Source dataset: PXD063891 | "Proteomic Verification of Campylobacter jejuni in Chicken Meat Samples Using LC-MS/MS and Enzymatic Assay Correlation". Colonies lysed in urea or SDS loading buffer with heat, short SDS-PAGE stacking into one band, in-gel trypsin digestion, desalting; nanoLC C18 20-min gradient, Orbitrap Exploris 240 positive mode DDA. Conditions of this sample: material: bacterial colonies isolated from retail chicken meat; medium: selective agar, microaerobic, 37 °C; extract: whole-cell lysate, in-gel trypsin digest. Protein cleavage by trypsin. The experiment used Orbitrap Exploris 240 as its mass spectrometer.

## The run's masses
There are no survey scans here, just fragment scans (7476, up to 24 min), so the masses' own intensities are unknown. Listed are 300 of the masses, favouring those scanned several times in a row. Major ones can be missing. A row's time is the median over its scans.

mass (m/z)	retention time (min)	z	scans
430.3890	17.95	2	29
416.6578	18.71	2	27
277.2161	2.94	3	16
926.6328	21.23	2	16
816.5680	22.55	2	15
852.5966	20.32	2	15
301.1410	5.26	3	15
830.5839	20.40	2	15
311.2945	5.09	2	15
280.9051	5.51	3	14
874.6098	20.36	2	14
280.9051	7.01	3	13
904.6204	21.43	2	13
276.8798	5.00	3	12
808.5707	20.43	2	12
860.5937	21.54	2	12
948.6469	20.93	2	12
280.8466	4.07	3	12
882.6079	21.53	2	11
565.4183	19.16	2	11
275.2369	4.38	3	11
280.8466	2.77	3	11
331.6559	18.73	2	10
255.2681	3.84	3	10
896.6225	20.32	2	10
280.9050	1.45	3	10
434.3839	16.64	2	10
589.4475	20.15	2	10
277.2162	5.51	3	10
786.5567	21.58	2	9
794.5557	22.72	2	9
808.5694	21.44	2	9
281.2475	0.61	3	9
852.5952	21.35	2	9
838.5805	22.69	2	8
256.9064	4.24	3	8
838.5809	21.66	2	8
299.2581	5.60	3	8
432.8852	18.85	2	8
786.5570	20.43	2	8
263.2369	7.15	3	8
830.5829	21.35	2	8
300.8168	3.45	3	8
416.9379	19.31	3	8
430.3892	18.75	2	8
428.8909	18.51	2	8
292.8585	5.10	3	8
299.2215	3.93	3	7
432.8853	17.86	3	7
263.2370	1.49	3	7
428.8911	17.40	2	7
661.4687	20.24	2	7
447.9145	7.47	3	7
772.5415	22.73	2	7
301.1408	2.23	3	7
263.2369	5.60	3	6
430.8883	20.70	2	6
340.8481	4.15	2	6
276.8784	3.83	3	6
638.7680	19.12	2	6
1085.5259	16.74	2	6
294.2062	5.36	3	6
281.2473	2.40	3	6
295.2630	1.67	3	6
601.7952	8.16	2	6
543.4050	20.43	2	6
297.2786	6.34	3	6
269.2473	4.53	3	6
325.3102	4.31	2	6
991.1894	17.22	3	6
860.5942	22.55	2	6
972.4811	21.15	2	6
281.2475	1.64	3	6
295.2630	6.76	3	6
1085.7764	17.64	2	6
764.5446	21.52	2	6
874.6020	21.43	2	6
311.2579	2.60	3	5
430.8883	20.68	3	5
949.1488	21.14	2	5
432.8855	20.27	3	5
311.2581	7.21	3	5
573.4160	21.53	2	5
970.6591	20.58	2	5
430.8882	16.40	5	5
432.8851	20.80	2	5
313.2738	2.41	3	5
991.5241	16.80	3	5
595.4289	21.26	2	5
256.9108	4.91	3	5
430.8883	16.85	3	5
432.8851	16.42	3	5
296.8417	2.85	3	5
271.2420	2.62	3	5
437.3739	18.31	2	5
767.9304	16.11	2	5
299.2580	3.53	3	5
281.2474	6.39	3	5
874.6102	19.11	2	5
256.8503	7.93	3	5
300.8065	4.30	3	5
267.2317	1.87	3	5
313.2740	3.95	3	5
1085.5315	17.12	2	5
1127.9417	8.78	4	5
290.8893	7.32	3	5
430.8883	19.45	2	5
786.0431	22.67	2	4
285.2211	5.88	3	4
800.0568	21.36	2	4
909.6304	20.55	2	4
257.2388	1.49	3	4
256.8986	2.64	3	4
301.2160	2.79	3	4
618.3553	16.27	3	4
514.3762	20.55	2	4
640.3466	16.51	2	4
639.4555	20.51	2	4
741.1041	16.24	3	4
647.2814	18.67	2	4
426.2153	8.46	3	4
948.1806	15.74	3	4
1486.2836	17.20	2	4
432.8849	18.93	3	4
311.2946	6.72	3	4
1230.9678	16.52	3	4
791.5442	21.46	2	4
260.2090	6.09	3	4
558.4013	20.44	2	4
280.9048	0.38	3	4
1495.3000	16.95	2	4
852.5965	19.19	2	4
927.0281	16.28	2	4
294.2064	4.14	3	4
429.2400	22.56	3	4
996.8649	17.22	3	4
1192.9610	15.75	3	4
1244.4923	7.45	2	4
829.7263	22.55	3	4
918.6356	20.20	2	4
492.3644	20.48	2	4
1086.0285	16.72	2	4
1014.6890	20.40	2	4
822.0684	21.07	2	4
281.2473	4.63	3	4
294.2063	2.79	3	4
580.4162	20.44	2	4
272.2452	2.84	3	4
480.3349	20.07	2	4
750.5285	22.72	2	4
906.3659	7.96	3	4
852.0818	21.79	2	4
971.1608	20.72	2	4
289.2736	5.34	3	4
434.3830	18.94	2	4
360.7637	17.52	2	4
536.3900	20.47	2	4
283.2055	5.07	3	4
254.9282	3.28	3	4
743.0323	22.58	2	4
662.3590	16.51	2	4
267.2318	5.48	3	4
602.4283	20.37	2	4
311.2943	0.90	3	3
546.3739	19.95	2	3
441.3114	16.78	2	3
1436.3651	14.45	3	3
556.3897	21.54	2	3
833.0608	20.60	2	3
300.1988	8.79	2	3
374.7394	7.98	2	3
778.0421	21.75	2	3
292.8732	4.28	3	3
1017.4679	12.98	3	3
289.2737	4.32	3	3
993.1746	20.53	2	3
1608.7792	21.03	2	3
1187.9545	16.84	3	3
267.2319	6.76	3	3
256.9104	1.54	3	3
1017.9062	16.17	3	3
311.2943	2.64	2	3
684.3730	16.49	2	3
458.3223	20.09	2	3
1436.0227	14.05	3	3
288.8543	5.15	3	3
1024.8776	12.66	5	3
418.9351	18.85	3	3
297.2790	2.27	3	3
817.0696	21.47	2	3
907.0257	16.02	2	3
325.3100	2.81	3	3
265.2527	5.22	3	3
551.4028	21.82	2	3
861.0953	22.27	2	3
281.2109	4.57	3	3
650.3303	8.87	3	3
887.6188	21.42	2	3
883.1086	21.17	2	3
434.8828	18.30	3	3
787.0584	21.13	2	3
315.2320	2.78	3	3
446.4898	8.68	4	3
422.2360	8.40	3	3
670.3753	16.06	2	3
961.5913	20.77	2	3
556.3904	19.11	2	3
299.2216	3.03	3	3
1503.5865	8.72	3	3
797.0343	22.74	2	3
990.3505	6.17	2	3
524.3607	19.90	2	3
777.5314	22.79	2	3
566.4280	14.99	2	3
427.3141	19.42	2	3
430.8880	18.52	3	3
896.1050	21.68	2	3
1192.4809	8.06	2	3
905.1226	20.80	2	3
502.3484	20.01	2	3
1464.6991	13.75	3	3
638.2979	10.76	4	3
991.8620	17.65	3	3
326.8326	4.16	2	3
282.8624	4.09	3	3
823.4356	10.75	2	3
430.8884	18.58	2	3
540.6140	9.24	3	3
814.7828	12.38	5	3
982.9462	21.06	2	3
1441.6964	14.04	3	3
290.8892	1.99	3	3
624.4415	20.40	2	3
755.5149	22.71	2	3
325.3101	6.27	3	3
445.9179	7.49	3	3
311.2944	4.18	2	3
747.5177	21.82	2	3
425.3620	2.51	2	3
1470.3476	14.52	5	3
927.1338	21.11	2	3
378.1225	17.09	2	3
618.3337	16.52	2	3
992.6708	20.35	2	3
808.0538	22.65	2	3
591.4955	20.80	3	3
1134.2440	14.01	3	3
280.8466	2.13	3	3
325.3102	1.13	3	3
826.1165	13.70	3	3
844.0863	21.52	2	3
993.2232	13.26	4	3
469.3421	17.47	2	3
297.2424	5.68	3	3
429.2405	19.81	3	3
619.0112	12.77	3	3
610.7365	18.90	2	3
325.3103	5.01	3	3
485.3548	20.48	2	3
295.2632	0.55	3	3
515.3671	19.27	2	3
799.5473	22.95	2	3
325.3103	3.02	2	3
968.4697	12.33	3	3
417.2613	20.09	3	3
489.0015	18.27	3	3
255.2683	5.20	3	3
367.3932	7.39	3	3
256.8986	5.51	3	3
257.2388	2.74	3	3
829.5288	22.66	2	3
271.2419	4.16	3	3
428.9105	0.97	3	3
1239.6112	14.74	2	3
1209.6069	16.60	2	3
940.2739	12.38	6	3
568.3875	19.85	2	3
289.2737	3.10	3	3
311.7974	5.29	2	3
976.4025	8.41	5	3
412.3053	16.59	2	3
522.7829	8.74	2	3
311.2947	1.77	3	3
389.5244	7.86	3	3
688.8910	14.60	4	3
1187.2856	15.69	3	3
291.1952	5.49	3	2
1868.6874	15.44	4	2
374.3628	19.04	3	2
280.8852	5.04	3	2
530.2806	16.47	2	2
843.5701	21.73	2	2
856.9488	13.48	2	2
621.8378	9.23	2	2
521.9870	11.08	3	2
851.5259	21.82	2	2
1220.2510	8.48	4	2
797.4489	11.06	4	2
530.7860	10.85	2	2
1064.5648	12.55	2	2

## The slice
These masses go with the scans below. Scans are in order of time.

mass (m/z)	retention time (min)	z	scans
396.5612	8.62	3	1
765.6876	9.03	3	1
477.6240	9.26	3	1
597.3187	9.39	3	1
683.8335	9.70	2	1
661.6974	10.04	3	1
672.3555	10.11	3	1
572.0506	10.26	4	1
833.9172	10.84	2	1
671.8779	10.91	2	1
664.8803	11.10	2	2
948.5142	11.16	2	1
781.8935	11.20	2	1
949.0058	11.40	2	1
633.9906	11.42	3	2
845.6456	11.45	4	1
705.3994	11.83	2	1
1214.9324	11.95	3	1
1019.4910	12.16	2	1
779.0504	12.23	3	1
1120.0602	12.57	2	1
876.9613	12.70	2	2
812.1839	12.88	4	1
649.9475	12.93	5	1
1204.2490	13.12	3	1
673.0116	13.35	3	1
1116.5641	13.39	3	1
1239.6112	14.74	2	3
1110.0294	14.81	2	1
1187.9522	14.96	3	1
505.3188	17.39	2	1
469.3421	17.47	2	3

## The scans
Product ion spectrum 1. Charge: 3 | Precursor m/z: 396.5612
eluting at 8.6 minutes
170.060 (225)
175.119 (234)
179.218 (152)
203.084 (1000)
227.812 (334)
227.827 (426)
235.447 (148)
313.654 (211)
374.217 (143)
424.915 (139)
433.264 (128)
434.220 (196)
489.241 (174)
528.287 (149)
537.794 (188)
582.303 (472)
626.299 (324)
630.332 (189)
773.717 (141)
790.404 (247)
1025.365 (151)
Putative peptide: IGKVHAPFYR, fairly high, 90%
Fragment ions: [(175.119, "y1"), (537.794, "y9²⁺"), (582.303, "y4"), (790.404, "y6")]

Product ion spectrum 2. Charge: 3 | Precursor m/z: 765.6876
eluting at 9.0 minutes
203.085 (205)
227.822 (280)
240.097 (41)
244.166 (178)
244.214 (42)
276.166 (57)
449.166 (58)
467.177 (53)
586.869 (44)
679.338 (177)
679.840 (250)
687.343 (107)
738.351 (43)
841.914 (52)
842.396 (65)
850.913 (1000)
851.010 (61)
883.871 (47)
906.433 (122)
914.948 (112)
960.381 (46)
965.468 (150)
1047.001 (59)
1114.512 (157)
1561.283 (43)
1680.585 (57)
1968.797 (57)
Putative peptide: SDYTQPTEEQIERANQETR, fairly high, 90%
Fragment ions: [(276.166, "y2"), (449.166, "b4-H2O"), (467.177, "b4"), (687.343, "y11²⁺"), (841.914, "y14-H2O²⁺"), (842.396, "y14-NH3²⁺"), (850.913, "y14²⁺"), (906.433, "y15-NH3²⁺"), (914.948, "y15²⁺"), (965.468, "y16²⁺"), (1047.001, "y17²⁺")]

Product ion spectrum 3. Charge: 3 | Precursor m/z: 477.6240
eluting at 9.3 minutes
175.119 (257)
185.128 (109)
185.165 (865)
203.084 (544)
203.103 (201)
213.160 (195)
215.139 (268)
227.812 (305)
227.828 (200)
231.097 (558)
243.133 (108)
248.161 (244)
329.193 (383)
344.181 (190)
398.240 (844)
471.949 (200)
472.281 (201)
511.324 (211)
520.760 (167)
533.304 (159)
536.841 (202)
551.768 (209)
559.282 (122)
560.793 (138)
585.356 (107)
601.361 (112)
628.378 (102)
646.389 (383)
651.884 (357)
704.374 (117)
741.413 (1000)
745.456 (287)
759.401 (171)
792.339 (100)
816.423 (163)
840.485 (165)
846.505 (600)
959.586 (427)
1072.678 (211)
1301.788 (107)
Putative peptide: KTEILTVIRETK, high, 99%
Fragment ions: [(248.161, "y2"), (344.181, "internal TEI"), (471.949, "p-NH3³⁺"), (472.281, "b4"), (533.304, "y4"), (536.841, "y9²⁺"), (585.356, "b5"), (601.361, "y10²⁺"), (628.378, "y5-H2O"), (646.389, "y5"), (651.884, "y11²⁺"), (745.456, "y6"), (846.505, "y7"), (959.586, "y8"), (1072.678, "y9")]

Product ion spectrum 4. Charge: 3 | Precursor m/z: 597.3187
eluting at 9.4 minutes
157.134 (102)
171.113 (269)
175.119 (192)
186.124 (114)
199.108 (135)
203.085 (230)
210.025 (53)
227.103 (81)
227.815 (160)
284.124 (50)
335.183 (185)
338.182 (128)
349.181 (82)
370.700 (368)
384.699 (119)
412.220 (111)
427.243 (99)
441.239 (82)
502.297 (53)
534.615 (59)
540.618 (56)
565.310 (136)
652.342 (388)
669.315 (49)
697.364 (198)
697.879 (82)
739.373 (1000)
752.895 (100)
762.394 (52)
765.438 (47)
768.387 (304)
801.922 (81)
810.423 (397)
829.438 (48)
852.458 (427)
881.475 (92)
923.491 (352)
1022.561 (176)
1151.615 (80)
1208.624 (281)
Putative peptide: AVPEGKGEVALSSNIYR, high, 99%
Fragment ions: [(171.113, "b2"), (175.119, "y1"), (186.124, "internal GK"), (199.108, "internal PE-CO"), (227.103, "internal PE"), (284.124, "internal PEG"), (338.182, "y2"), (384.699, "b8²⁺"), (412.220, "internal PEGK"), (540.618, "y15³⁺"), (565.310, "y4"), (652.342, "y5"), (739.373, "y6"), (752.895, "y14-H2O²⁺"), (768.387, "b8"), (810.423, "y15²⁺"), (852.458, "y7"), (923.491, "y8"), (1022.561, "y9"), (1151.615, "y10"), (1208.624, "y11")]

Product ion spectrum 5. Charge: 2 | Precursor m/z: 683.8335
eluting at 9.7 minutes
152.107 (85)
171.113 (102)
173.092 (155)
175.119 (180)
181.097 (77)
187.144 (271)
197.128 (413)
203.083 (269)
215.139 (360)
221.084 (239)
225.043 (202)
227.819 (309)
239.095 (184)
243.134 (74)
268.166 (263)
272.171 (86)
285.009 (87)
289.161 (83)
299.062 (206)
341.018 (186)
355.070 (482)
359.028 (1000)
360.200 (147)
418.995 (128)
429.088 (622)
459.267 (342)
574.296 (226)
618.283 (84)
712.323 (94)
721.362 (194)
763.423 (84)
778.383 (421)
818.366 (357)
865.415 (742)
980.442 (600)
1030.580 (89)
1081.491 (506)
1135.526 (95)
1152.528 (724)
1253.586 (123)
Putative peptide: LTATDSGFDVANR, high, 99%
Fragment ions: [(171.113, "internal VA"), (173.092, "internal TA"), (175.119, "y1"), (187.144, "a2"), (197.128, "b2-H2O"), (215.139, "b2"), (268.166, "b3-H2O"), (289.161, "y2"), (360.200, "y3"), (459.267, "y4"), (574.296, "y5"), (618.283, "y12-H2O²⁺"), (721.362, "y6"), (778.383, "y7"), (865.415, "y8"), (980.442, "y9"), (1081.491, "y10"), (1152.528, "y11"), (1253.586, "y12")]

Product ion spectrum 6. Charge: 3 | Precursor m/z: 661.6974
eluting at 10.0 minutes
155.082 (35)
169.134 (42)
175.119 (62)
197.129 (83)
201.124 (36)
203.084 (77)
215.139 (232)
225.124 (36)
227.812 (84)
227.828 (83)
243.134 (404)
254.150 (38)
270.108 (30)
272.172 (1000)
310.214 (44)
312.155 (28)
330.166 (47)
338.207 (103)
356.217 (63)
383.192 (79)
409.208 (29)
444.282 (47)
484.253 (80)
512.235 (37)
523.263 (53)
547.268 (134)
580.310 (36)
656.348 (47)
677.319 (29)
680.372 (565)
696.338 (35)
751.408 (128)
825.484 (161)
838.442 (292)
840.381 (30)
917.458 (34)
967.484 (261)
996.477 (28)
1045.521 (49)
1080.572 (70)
Putative peptide: NRIGTNFNQLPVNAPVTK, fairly high, 90%
Fragment ions: [(444.282, "y4"), (523.263, "b9²⁺"), (656.348, "b6"), (825.484, "y8"), (917.458, "b8"), (1045.521, "b9")]

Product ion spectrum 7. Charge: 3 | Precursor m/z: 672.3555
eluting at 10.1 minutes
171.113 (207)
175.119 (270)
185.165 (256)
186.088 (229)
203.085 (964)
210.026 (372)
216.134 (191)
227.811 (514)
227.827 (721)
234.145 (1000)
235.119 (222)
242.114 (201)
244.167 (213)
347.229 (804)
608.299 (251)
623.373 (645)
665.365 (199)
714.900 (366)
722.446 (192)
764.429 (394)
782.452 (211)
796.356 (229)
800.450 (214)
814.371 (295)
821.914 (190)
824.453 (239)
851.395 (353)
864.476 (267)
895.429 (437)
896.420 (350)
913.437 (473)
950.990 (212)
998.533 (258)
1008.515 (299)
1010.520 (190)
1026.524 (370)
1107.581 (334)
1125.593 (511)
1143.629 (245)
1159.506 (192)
Putative peptide: ASEEAVVLLNRGDSVNVSR, fairly high, 90%
Fragment ions: [(175.119, "y1"), (665.365, "y12²⁺"), (714.900, "y13²⁺"), (764.429, "y14²⁺"), (864.476, "y16²⁺")]

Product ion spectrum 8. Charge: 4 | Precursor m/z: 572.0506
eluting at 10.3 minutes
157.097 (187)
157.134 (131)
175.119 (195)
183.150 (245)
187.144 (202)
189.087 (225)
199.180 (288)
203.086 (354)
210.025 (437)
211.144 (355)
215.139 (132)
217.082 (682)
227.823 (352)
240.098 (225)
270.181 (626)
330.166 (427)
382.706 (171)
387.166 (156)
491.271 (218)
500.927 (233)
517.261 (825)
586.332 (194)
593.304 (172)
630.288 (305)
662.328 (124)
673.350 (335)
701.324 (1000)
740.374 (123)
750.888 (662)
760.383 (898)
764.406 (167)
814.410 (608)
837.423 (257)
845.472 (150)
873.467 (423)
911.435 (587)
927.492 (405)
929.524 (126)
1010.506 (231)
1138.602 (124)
Putative peptide: EQFAPLVPGAHKVPNTNFYR, fairly high, 90%
Fragment ions: [(175.119, "y1"), (240.098, "b2-H2O"), (387.166, "b3-H2O"), (491.271, "b14³⁺"), (500.927, "y13³⁺"), (750.888, "y13²⁺"), (911.435, "y7"), (1010.506, "y8"), (1138.602, "y9")]

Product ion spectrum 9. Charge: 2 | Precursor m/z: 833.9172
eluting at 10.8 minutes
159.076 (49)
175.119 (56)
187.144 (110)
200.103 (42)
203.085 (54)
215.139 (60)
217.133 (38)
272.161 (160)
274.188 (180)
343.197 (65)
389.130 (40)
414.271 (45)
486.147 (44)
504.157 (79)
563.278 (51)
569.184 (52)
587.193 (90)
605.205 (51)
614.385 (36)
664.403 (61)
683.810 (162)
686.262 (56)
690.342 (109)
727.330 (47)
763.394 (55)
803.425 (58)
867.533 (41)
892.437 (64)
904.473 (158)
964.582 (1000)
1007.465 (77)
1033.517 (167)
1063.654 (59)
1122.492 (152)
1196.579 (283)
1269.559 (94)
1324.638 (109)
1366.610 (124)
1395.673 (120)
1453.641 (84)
Putative peptide: SAIAQYETLTEADVR, high, 99%
Fragment ions: [(159.076, "b2"), (175.119, "y1"), (272.161, "b3"), (274.188, "y2"), (343.197, "b4"), (690.342, "y6"), (803.425, "y7"), (904.473, "y8"), (1033.517, "y9"), (1196.579, "y10"), (1324.638, "y11"), (1395.673, "y12")]
Likely interfering peptide: TGDDDTVPGPVTVLGPK/2 at m/z 834.43, with b4 389.130, y4 414.271, b5 504.157, b6 605.205, y6 614.385, y9 867.533, y10 964.582, y11 1063.654

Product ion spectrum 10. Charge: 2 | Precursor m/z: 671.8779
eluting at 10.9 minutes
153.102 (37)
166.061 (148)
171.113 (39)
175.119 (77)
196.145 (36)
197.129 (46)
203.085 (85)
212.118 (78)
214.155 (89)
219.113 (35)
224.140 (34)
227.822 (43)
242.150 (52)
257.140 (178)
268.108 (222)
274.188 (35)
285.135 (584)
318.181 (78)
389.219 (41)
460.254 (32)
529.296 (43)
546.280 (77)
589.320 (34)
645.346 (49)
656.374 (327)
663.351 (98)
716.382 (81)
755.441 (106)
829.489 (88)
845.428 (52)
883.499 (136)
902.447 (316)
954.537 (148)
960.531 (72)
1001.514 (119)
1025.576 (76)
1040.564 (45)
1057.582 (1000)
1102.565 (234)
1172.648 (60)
Putative peptide: AVFAAQVPEAALR, high, 99%
Fragment ions: [(153.102, "b2-H2O"), (171.113, "b2"), (175.119, "y1"), (318.181, "b3"), (389.219, "b4"), (460.254, "b5"), (656.374, "y6"), (755.441, "y7"), (883.499, "y8"), (954.537, "y9"), (1025.576, "y10"), (1172.648, "y11")]
Likely interfering peptide: QLTVGEAVWAGGR/2 at m/z 672.35, with b2 242.150, y5 546.280, y6 645.346, y7 716.382, y8 845.428, y9 902.447, y10 1001.514, y11 1102.565

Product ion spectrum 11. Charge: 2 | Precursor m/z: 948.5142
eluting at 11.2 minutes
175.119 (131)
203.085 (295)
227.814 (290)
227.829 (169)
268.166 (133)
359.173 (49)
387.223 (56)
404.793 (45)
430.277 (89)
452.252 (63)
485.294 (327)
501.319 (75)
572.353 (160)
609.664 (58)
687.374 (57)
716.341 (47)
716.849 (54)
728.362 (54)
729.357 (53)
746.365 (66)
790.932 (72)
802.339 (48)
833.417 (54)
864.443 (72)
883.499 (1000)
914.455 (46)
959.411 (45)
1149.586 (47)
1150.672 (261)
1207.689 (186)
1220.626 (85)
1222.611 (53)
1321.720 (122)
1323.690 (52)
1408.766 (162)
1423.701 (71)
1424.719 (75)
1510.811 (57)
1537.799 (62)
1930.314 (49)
Putative peptide: ATITTSNGPGIPVDAAALRA, high, 99%
Fragment ions: [(268.166, "b3-H2O"), (387.223, "b4"), (430.277, "y4"), (501.319, "y5"), (572.353, "y6"), (687.374, "y7"), (728.362, "b8-H2O"), (746.365, "b8"), (883.499, "y9"), (1150.672, "y12"), (1207.689, "y13"), (1321.720, "y14"), (1408.766, "y15"), (1537.799, "b17")]

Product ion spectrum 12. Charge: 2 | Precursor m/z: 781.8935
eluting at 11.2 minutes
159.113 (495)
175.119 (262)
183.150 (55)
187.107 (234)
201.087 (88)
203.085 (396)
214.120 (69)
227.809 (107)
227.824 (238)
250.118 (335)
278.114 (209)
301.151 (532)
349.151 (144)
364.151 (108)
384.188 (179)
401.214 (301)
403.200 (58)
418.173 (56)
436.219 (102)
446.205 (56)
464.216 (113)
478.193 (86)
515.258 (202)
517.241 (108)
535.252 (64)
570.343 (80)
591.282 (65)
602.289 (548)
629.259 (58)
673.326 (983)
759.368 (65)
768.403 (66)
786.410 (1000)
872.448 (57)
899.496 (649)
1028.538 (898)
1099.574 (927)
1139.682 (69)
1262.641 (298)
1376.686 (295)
Putative peptide: SVNYAELLASNPER, high, 99%
Fragment ions: [(159.113, "a2"), (175.119, "y1"), (187.107, "b2"), (201.087, "internal AE"), (214.120, "internal VN"), (250.118, "internal NY-CO"), (278.114, "internal NY"), (301.151, "b3"), (349.151, "internal NYA"), (364.151, "internal YAE"), (384.188, "y3-NH3"), (401.214, "y3"), (436.219, "a4"), (446.205, "b4-H2O"), (464.216, "b4"), (478.193, "internal NYAE"), (515.258, "y4"), (517.241, "b5-H2O"), (535.252, "b5"), (602.289, "y5"), (673.326, "y6"), (759.368, "b7-H2O"), (768.403, "y7-H2O"), (786.410, "y7"), (872.448, "b8-H2O"), (899.496, "y8"), (1028.538, "y9"), (1099.574, "y10"), (1262.641, "y11"), (1376.686, "y12")]

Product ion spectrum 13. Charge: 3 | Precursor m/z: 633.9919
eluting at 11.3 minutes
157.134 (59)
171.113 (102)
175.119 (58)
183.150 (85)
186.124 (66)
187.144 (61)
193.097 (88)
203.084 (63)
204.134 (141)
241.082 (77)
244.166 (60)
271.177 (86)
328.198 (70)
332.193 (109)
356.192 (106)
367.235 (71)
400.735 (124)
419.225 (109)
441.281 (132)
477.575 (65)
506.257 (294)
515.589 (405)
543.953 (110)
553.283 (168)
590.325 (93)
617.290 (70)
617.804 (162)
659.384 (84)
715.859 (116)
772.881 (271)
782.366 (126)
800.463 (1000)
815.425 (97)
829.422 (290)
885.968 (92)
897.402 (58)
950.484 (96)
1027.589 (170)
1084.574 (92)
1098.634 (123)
Putative peptide: FAPLNSWPDNVGLDKAR, low, 60% / FPEALERQREPWWR, very low, 10%
Another sequence also explains some of the peaks.
Fragment ions for the leading candidate: [(175.119, "y1"), (659.384, "y6"), (950.484, "p²⁺"), (1084.574, "y10")]
Likely interfering peptide: GIAGGLPLSAVTGR/2 at m/z 634.87, with b2 171.113, b5 356.192, y6 590.325, y8 800.463, y11 1027.589

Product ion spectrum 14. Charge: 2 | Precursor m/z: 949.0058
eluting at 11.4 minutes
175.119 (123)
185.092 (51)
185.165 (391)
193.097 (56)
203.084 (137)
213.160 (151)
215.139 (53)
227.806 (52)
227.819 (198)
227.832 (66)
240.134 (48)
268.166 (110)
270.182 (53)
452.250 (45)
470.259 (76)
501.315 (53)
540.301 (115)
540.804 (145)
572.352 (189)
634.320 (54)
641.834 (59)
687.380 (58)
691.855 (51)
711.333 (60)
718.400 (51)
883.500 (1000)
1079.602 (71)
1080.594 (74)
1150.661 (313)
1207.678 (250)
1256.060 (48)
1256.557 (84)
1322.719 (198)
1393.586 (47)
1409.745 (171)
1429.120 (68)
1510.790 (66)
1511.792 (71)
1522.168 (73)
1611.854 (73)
Relative to scan 11, this peptide measures about 0.98 Da heavier. The peaks in common include that scan's y5, y6, y7, y9, y12 and y13. Moved by the same mass: that scan's y14 to 1322.719, y15 to 1409.745.
Putative peptide: ATITTSN(deam)GPGIPVDAAALRA, high, 99%
Fragment ions: [(215.139, "internal TI"), (268.166, "b3-H2O"), (470.259, "b5-H2O"), (501.315, "y5"), (572.352, "y6"), (687.380, "y7"), (883.500, "y9"), (1150.661, "y12"), (1207.678, "y13"), (1322.719, "y14"), (1409.745, "y15"), (1510.790, "y16"), (1511.792, "y16+i"), (1611.854, "y17")]

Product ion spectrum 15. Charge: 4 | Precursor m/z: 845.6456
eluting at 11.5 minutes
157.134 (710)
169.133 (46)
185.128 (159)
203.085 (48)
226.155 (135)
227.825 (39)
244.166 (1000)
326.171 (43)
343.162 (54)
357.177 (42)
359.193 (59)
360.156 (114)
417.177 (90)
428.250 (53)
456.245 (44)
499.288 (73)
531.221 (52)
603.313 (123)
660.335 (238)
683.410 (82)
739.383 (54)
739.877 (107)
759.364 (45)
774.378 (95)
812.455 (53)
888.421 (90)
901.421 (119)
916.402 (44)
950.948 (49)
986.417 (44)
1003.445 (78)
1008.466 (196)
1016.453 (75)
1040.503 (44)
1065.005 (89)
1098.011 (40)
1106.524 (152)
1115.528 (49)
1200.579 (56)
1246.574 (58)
Putative peptide: no peptide assigned

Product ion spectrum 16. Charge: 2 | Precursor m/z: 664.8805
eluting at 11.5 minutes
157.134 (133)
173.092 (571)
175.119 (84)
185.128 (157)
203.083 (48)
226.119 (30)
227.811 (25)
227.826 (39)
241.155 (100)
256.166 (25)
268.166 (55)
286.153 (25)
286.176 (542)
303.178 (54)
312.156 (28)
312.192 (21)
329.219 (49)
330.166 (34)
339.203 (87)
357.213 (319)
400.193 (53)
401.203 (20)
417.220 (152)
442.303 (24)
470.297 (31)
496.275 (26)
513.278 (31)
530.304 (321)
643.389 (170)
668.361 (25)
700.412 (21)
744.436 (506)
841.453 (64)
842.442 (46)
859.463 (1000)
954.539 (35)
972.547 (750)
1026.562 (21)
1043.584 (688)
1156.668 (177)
Putative peptide: TALAIDTIINQR, high, 99%
Fragment ions: [(157.134, "internal AL-CO"), (173.092, "b2"), (175.119, "y1"), (185.128, "internal AL"), (256.166, "internal ALA"), (268.166, "b3-H2O"), (286.153, "y2-NH3"), (286.176, "b3"), (303.178, "y2"), (312.156, "internal IDT-H2O"), (329.219, "a4"), (330.166, "internal IDT"), (339.203, "b4-H2O"), (357.213, "b4"), (400.193, "y3-NH3"), (401.203, "internal AIDT"), (417.220, "y3"), (442.303, "a5"), (470.297, "b5"), (513.278, "y4-NH3"), (530.304, "y4"), (643.389, "y5"), (668.361, "b7-H2O"), (744.436, "y6"), (841.453, "y7-H2O"), (842.442, "y7-NH3"), (859.463, "y7"), (954.539, "y8-H2O"), (972.547, "y8"), (1026.562, "y9-NH3"), (1043.584, "y9"), (1156.668, "y10")]

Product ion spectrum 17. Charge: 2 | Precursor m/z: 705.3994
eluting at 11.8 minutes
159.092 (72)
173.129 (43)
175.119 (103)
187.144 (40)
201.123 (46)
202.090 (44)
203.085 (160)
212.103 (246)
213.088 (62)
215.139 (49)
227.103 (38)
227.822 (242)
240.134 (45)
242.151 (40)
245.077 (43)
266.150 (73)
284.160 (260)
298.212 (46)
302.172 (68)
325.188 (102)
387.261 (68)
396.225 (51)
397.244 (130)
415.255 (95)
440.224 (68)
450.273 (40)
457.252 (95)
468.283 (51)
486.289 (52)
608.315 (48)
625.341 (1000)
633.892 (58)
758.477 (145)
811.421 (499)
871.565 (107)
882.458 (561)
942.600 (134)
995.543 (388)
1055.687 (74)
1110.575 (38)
Putative peptide: LSTIIAWPAPNAR, high, 99%
Fragment ions: [(159.092, "imm(W)"), (173.129, "a2"), (175.119, "y1"), (187.144, "internal TI-CO"), (201.123, "b2"), (212.103, "internal PN"), (215.139, "internal TI"), (266.150, "internal PAP"), (284.160, "b3-H2O"), (298.212, "internal IIA"), (302.172, "b3"), (387.261, "a4"), (397.244, "b4-H2O"), (415.255, "b4"), (440.224, "y4-NH3"), (457.252, "y4"), (608.315, "y6-NH3"), (625.341, "y6"), (811.421, "y7"), (882.458, "y8"), (995.543, "y9")]

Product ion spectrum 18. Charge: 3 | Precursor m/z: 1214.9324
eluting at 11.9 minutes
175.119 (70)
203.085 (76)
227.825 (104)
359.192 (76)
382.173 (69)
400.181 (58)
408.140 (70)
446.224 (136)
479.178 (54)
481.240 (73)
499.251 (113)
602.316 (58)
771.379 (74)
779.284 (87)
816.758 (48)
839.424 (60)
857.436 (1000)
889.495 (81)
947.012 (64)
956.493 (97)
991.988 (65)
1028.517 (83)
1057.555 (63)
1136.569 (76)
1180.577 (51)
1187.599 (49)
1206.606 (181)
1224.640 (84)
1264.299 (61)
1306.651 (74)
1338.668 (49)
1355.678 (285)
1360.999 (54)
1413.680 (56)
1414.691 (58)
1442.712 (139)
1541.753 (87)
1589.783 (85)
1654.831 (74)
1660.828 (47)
Putative peptide: FTLNQNPINHYAQIEQAAFSPSNTVPGTGVSPDK, fairly high, 90%
Fragment ions: [(359.192, "y3"), (400.181, "internal EQAA"), (446.224, "y4"), (499.251, "internal QIEQ"), (602.316, "y6"), (771.379, "b13²⁺"), (839.424, "y9-H2O"), (857.436, "y9"), (991.988, "b17²⁺"), (1057.555, "y11"), (1355.678, "y14"), (1413.680, "b12"), (1414.691, "y27²⁺"), (1442.712, "y15"), (1541.753, "b13"), (1589.783, "y16"), (1654.831, "b14"), (1660.828, "y17")]

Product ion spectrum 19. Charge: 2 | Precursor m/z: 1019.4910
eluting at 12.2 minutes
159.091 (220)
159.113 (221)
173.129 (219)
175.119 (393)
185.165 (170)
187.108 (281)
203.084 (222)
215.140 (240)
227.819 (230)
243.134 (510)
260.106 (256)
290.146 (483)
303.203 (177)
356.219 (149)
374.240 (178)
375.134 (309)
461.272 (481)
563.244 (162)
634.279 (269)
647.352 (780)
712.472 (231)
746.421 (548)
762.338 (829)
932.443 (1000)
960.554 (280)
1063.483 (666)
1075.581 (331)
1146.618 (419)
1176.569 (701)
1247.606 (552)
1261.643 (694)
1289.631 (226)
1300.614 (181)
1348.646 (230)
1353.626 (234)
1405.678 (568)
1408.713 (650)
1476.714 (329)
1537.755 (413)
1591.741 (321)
Putative peptide: LSNGEEFDADTIVWSAGVK, high, 99%
Fragment ions: [(159.091, "imm(W)"), (173.129, "a2"), (303.203, "y3"), (374.240, "y4"), (461.272, "y5"), (647.352, "y6"), (746.421, "y7"), (960.554, "y9"), (1075.581, "y10"), (1146.618, "y11"), (1261.643, "y12"), (1408.713, "y13"), (1537.755, "y14")]

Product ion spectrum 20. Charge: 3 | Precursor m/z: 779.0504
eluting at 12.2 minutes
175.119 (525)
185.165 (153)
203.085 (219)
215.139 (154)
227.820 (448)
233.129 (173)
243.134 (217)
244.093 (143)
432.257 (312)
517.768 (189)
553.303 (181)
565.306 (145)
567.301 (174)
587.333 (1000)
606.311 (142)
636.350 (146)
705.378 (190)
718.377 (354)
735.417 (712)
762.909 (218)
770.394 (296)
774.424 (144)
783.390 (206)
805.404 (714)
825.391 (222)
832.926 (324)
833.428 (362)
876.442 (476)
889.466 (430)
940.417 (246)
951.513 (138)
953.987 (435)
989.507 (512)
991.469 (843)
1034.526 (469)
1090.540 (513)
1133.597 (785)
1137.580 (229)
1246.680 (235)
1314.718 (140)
Putative peptide: GGGGEAELVLRDQIDFMDVSAR, fairly high, 90%
Fragment ions: [(175.119, "y1"), (244.093, "internal GGE"), (432.257, "y4"), (783.390, "y13²⁺"), (825.391, "y7"), (832.926, "y14²⁺"), (833.428, "y14²⁺+i"), (889.466, "y15²⁺"), (940.417, "y8"), (953.987, "y16²⁺"), (989.507, "y17²⁺")]

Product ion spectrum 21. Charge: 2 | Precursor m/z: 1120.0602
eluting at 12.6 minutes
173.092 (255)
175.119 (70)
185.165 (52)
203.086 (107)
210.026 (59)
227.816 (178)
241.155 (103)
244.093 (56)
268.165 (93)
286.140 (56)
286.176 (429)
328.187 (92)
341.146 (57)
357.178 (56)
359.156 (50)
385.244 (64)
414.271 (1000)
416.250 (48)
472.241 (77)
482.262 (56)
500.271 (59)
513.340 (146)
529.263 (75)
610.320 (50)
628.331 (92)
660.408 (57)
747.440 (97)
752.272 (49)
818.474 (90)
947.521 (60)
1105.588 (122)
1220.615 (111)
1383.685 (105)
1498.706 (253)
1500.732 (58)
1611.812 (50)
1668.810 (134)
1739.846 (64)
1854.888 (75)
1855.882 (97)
Putative peptide: TALVDAGIDYDSAEASFVPGLK, high, 99%
Fragment ions: [(173.092, "b2"), (244.093, "internal DAG"), (268.165, "b3-H2O"), (286.140, "internal VDA"), (286.176, "b3"), (328.187, "internal LVD"), (357.178, "internal DAGI"), (359.156, "internal SAEA"), (385.244, "b4"), (414.271, "y4"), (482.262, "b5-H2O"), (500.271, "b5"), (513.340, "y5"), (610.320, "b7-H2O"), (628.331, "b7"), (660.408, "y6"), (747.440, "y7"), (818.474, "y8"), (947.521, "y9"), (1105.588, "y11"), (1220.615, "y12"), (1383.685, "y13"), (1498.706, "y14"), (1668.810, "y16"), (1739.846, "y17"), (1854.888, "y18"), (1855.882, "y18+i")]

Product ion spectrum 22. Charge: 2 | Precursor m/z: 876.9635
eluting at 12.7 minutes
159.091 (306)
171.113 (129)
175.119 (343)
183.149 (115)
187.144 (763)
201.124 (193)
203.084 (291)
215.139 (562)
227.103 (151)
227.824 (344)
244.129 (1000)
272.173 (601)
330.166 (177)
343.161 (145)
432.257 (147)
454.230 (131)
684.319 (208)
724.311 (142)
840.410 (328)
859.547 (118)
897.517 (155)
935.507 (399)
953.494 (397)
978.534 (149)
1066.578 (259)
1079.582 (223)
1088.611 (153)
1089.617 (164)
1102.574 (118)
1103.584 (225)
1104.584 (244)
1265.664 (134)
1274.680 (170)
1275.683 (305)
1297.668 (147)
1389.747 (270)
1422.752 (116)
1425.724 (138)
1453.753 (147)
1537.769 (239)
Putative peptide: TLINNMIIGVTEGYSK, fairly high, 90%
Fragment ions: [(187.144, "a2"), (215.139, "b2"), (330.166, "internal VTE"), (454.230, "y4"), (684.319, "y6"), (840.410, "y8"), (953.494, "y9"), (1066.578, "y10")]

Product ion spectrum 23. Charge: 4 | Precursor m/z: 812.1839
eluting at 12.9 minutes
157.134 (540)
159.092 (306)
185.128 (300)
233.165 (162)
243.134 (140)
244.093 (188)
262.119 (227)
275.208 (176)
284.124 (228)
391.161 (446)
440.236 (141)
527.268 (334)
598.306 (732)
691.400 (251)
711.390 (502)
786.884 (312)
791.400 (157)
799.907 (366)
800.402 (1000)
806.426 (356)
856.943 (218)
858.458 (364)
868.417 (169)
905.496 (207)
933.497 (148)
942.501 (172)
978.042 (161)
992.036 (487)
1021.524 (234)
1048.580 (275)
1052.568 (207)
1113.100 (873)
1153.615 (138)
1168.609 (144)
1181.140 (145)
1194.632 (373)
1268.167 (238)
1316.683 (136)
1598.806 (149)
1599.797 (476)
Putative peptide: GEIIPRPITSNYREGLSVLEYFIASHGAR, fairly high, 90%
Fragment ions: [(157.134, "internal IA-CO"), (185.128, "internal IA"), (243.134, "internal EI"), (440.236, "y4"), (527.268, "y5"), (598.306, "y6"), (711.390, "y7"), (858.458, "y8"), (933.497, "b17-H2O²⁺"), (942.501, "b17²⁺"), (992.036, "b18²⁺"), (1021.524, "y9"), (1048.580, "b19²⁺"), (1113.100, "b20²⁺"), (1194.632, "b21²⁺"), (1268.167, "b22²⁺")]

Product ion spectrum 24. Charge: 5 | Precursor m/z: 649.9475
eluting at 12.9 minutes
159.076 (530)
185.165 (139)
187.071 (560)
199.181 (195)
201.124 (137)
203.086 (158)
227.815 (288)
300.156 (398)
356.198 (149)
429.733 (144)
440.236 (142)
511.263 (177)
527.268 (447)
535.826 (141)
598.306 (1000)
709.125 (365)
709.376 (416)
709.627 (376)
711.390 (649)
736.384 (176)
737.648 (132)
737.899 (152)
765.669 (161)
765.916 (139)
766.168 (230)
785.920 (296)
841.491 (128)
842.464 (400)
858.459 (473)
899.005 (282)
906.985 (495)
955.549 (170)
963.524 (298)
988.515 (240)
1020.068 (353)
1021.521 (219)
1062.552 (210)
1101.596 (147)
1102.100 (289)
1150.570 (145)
The same neutral mass as scan 23, at another charge and at about the same time. Recurring here: scan 23's y4, y5, y6, y7, y8 and y9.
Putative peptide: GEIIPRPITSNYREGLSVLEYFIASHGAR, fairly high, 90%
Fragment ions: [(159.076, "a2"), (187.071, "b2"), (201.124, "internal LS"), (300.156, "b3"), (356.198, "y7²⁺"), (429.733, "y8²⁺"), (440.236, "y4"), (511.263, "y9²⁺"), (527.268, "y5"), (598.306, "y6"), (711.390, "y7"), (858.459, "y8"), (1021.521, "y9"), (1150.570, "y10")]

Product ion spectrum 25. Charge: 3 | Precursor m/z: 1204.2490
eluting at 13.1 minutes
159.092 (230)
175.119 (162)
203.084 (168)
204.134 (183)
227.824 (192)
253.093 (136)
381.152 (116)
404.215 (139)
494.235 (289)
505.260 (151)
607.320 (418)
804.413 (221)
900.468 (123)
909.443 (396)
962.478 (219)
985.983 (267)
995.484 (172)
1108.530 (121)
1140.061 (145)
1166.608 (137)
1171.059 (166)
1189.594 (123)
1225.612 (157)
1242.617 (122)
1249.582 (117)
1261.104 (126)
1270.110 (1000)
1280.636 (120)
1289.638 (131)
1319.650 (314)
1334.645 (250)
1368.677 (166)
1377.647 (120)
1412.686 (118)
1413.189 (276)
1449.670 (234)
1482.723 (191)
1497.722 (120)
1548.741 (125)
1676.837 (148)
Putative peptide: ALVSTDEAWVPTPGTDGDESSLYLRPFMIASER, low, 60%
Fragment ions: [(159.092, "imm(W)"), (175.119, "y1"), (985.983, "y17²⁺"), (1171.059, "y21²⁺"), (1261.104, "y23-H2O²⁺"), (1270.110, "y23²⁺"), (1319.650, "y24²⁺"), (1412.686, "y25²⁺"), (1413.189, "y25²⁺+i")]

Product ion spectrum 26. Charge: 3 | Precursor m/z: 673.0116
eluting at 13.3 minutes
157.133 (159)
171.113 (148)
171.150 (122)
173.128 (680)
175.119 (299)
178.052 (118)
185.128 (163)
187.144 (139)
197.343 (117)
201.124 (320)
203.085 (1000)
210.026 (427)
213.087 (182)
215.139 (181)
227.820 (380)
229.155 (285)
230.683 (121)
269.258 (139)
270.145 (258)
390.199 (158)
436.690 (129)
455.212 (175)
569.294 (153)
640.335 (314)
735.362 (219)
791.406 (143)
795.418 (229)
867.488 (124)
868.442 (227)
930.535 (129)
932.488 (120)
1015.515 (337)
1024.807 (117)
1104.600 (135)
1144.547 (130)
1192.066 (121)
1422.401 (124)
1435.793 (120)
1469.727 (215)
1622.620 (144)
Putative peptide: LSSLFPDLEFEVAHAWR, high, 99%
Fragment ions: [(173.128, "a2"), (175.119, "y1"), (201.124, "b2"), (270.145, "b3-H2O"), (455.212, "internal PDLE"), (569.294, "y4"), (640.335, "y5"), (735.362, "y12²⁺"), (868.442, "y7"), (1015.515, "y8"), (1144.547, "y9"), (1469.727, "y12")]

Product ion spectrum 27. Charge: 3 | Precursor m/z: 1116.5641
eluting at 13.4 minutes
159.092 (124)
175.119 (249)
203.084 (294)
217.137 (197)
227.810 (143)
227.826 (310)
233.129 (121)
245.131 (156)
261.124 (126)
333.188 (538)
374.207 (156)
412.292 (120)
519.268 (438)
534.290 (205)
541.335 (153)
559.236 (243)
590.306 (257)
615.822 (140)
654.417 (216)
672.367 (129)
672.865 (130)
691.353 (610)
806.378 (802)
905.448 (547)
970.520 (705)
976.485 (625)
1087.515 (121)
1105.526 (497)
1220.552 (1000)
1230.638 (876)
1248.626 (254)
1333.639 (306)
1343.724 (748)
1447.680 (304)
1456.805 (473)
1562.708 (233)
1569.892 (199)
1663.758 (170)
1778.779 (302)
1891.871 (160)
Putative peptide: KAVLELGGSDPYIILDTDNLDEAVDTAWGTR, high, 99%
Fragment ions: [(159.092, "imm(W)"), (175.119, "y1"), (233.129, "internal PY-CO"), (261.124, "internal PY"), (333.188, "y3"), (374.207, "internal PYI"), (412.292, "b4"), (519.268, "y4"), (534.290, "b11²⁺"), (541.335, "b5"), (590.306, "y5"), (615.822, "b12²⁺"), (654.417, "b6"), (672.367, "b13²⁺"), (672.865, "b13²⁺+i"), (691.353, "y6"), (806.378, "y7"), (905.448, "y8"), (970.520, "b10"), (976.485, "y9"), (1087.515, "y10-H2O"), (1105.526, "y10"), (1220.552, "y11"), (1230.638, "b12"), (1333.639, "y12"), (1343.724, "b13"), (1447.680, "y13"), (1456.805, "b14"), (1562.708, "y14"), (1569.892, "b15"), (1663.758, "y15"), (1778.779, "y16"), (1891.871, "y17")]

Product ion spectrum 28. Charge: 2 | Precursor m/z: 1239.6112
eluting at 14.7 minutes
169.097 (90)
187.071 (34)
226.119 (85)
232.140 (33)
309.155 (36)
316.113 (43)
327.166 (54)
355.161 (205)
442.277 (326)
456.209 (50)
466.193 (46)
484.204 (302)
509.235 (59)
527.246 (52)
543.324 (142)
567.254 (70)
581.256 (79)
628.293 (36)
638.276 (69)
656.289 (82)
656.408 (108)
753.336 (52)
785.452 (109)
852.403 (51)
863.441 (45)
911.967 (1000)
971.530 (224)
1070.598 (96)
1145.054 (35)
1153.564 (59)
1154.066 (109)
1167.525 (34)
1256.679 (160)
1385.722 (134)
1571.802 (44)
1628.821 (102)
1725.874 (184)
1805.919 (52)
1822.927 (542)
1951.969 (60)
Putative peptide: no confident match

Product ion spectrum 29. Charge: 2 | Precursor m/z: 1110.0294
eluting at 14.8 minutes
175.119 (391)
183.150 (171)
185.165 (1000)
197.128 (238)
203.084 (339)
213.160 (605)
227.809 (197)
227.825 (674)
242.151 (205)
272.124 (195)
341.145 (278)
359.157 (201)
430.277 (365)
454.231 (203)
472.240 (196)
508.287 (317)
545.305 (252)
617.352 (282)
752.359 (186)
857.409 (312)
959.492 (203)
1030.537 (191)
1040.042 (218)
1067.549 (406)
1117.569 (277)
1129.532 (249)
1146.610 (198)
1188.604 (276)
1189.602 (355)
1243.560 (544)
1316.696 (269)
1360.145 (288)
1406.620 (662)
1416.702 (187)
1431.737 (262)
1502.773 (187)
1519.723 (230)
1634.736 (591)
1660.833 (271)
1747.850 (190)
Putative peptide: GATELLDLYNTFEEDFVSR, high, 99%
Fragment ions: [(175.119, "y1"), (341.145, "b4-H2O"), (359.157, "b4"), (454.231, "b5-H2O"), (472.240, "b5"), (508.287, "y4"), (752.359, "y6"), (1243.560, "y10"), (1406.620, "y11"), (1519.723, "y12"), (1634.736, "y13")]

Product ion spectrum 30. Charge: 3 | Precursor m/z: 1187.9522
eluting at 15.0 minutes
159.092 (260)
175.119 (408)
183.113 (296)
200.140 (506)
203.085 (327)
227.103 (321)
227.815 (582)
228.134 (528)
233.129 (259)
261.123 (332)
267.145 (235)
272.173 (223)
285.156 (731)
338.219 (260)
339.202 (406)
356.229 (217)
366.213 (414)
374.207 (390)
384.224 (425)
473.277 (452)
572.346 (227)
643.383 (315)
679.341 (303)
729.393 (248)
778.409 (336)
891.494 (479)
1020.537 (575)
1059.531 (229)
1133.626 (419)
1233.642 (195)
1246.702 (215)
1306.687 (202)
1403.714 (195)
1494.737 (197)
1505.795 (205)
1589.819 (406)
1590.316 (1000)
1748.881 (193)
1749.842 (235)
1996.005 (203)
Putative peptide: QVGVPYIVVALNKSDMVEDEELLELVEFEVR, fairly high, 90%
Fragment ions: [(175.119, "y1"), (200.140, "a2"), (228.134, "b2"), (233.129, "internal PY-CO"), (261.123, "internal PY"), (267.145, "b3-H2O"), (285.156, "b3"), (356.229, "a4"), (366.213, "b4-H2O"), (374.207, "internal PYI"), (384.224, "b4"), (473.277, "internal VPYI"), (572.346, "internal PYIVV"), (643.383, "internal PYIVVA"), (679.341, "y5"), (778.409, "y6"), (891.494, "y7"), (1020.537, "y8"), (1133.626, "y9"), (1246.702, "y10"), (1589.819, "y27²⁺"), (1590.316, "y27²⁺+i")]

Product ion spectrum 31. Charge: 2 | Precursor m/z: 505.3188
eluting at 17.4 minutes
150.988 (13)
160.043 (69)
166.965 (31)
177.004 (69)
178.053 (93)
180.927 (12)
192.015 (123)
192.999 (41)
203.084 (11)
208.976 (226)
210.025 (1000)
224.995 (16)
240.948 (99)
Putative peptide: unknown

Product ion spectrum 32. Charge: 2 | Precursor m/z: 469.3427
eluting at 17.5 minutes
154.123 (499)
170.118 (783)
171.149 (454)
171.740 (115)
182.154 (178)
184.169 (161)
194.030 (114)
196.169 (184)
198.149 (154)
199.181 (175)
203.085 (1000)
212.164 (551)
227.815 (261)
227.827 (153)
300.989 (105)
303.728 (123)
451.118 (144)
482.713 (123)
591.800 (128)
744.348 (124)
Putative peptide: no confident match

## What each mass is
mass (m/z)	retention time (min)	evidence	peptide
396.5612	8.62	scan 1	IGKVHAPFYR
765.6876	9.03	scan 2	SDYTQPTEEQIERANQETR
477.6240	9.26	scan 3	KTEILTVIRETK
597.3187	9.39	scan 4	AVPEGKGEVALSSNIYR
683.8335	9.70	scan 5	LTATDSGFDVANR
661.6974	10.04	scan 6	NRIGTNFNQLPVNAPVTK
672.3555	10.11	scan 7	ASEEAVVLLNRGDSVNVSR
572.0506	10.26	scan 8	EQFAPLVPGAHKVPNTNFYR
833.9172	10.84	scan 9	SAIAQYETLTEADVR
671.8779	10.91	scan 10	AVFAAQVPEAALR
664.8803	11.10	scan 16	TALAIDTIINQR
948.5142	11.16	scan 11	ATITTSNGPGIPVDAAALRA
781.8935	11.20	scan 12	SVNYAELLASNPER
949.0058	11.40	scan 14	ATITTSN(deam)GPGIPVDAAALRA
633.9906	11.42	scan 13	FAPLNSWPDNVGLDKAR (uncertain)
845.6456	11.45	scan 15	not assigned
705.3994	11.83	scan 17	LSTIIAWPAPNAR
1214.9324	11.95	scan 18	FTLNQNPINHYAQIEQAAFSPSNTVPGTGVSPDK
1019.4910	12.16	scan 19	LSNGEEFDADTIVWSAGVK
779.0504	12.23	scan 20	GGGGEAELVLRDQIDFMDVSAR
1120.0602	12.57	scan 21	TALVDAGIDYDSAEASFVPGLK
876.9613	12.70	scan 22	TLINNMIIGVTEGYSK
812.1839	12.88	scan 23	GEIIPRPITSNYREGLSVLEYFIASHGAR
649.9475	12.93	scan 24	GEIIPRPITSNYREGLSVLEYFIASHGAR
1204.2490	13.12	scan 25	ALVSTDEAWVPTPGTDGDESSLYLRPFMIASER (uncertain)
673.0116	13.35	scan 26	LSSLFPDLEFEVAHAWR
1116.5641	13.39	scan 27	KAVLELGGSDPYIILDTDNLDEAVDTAWGTR
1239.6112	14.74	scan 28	not assigned
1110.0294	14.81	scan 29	GATELLDLYNTFEEDFVSR
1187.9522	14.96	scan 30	QVGVPYIVVALNKSDMVEDEELLELVEFEVR
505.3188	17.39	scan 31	not assigned
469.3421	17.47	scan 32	not assigned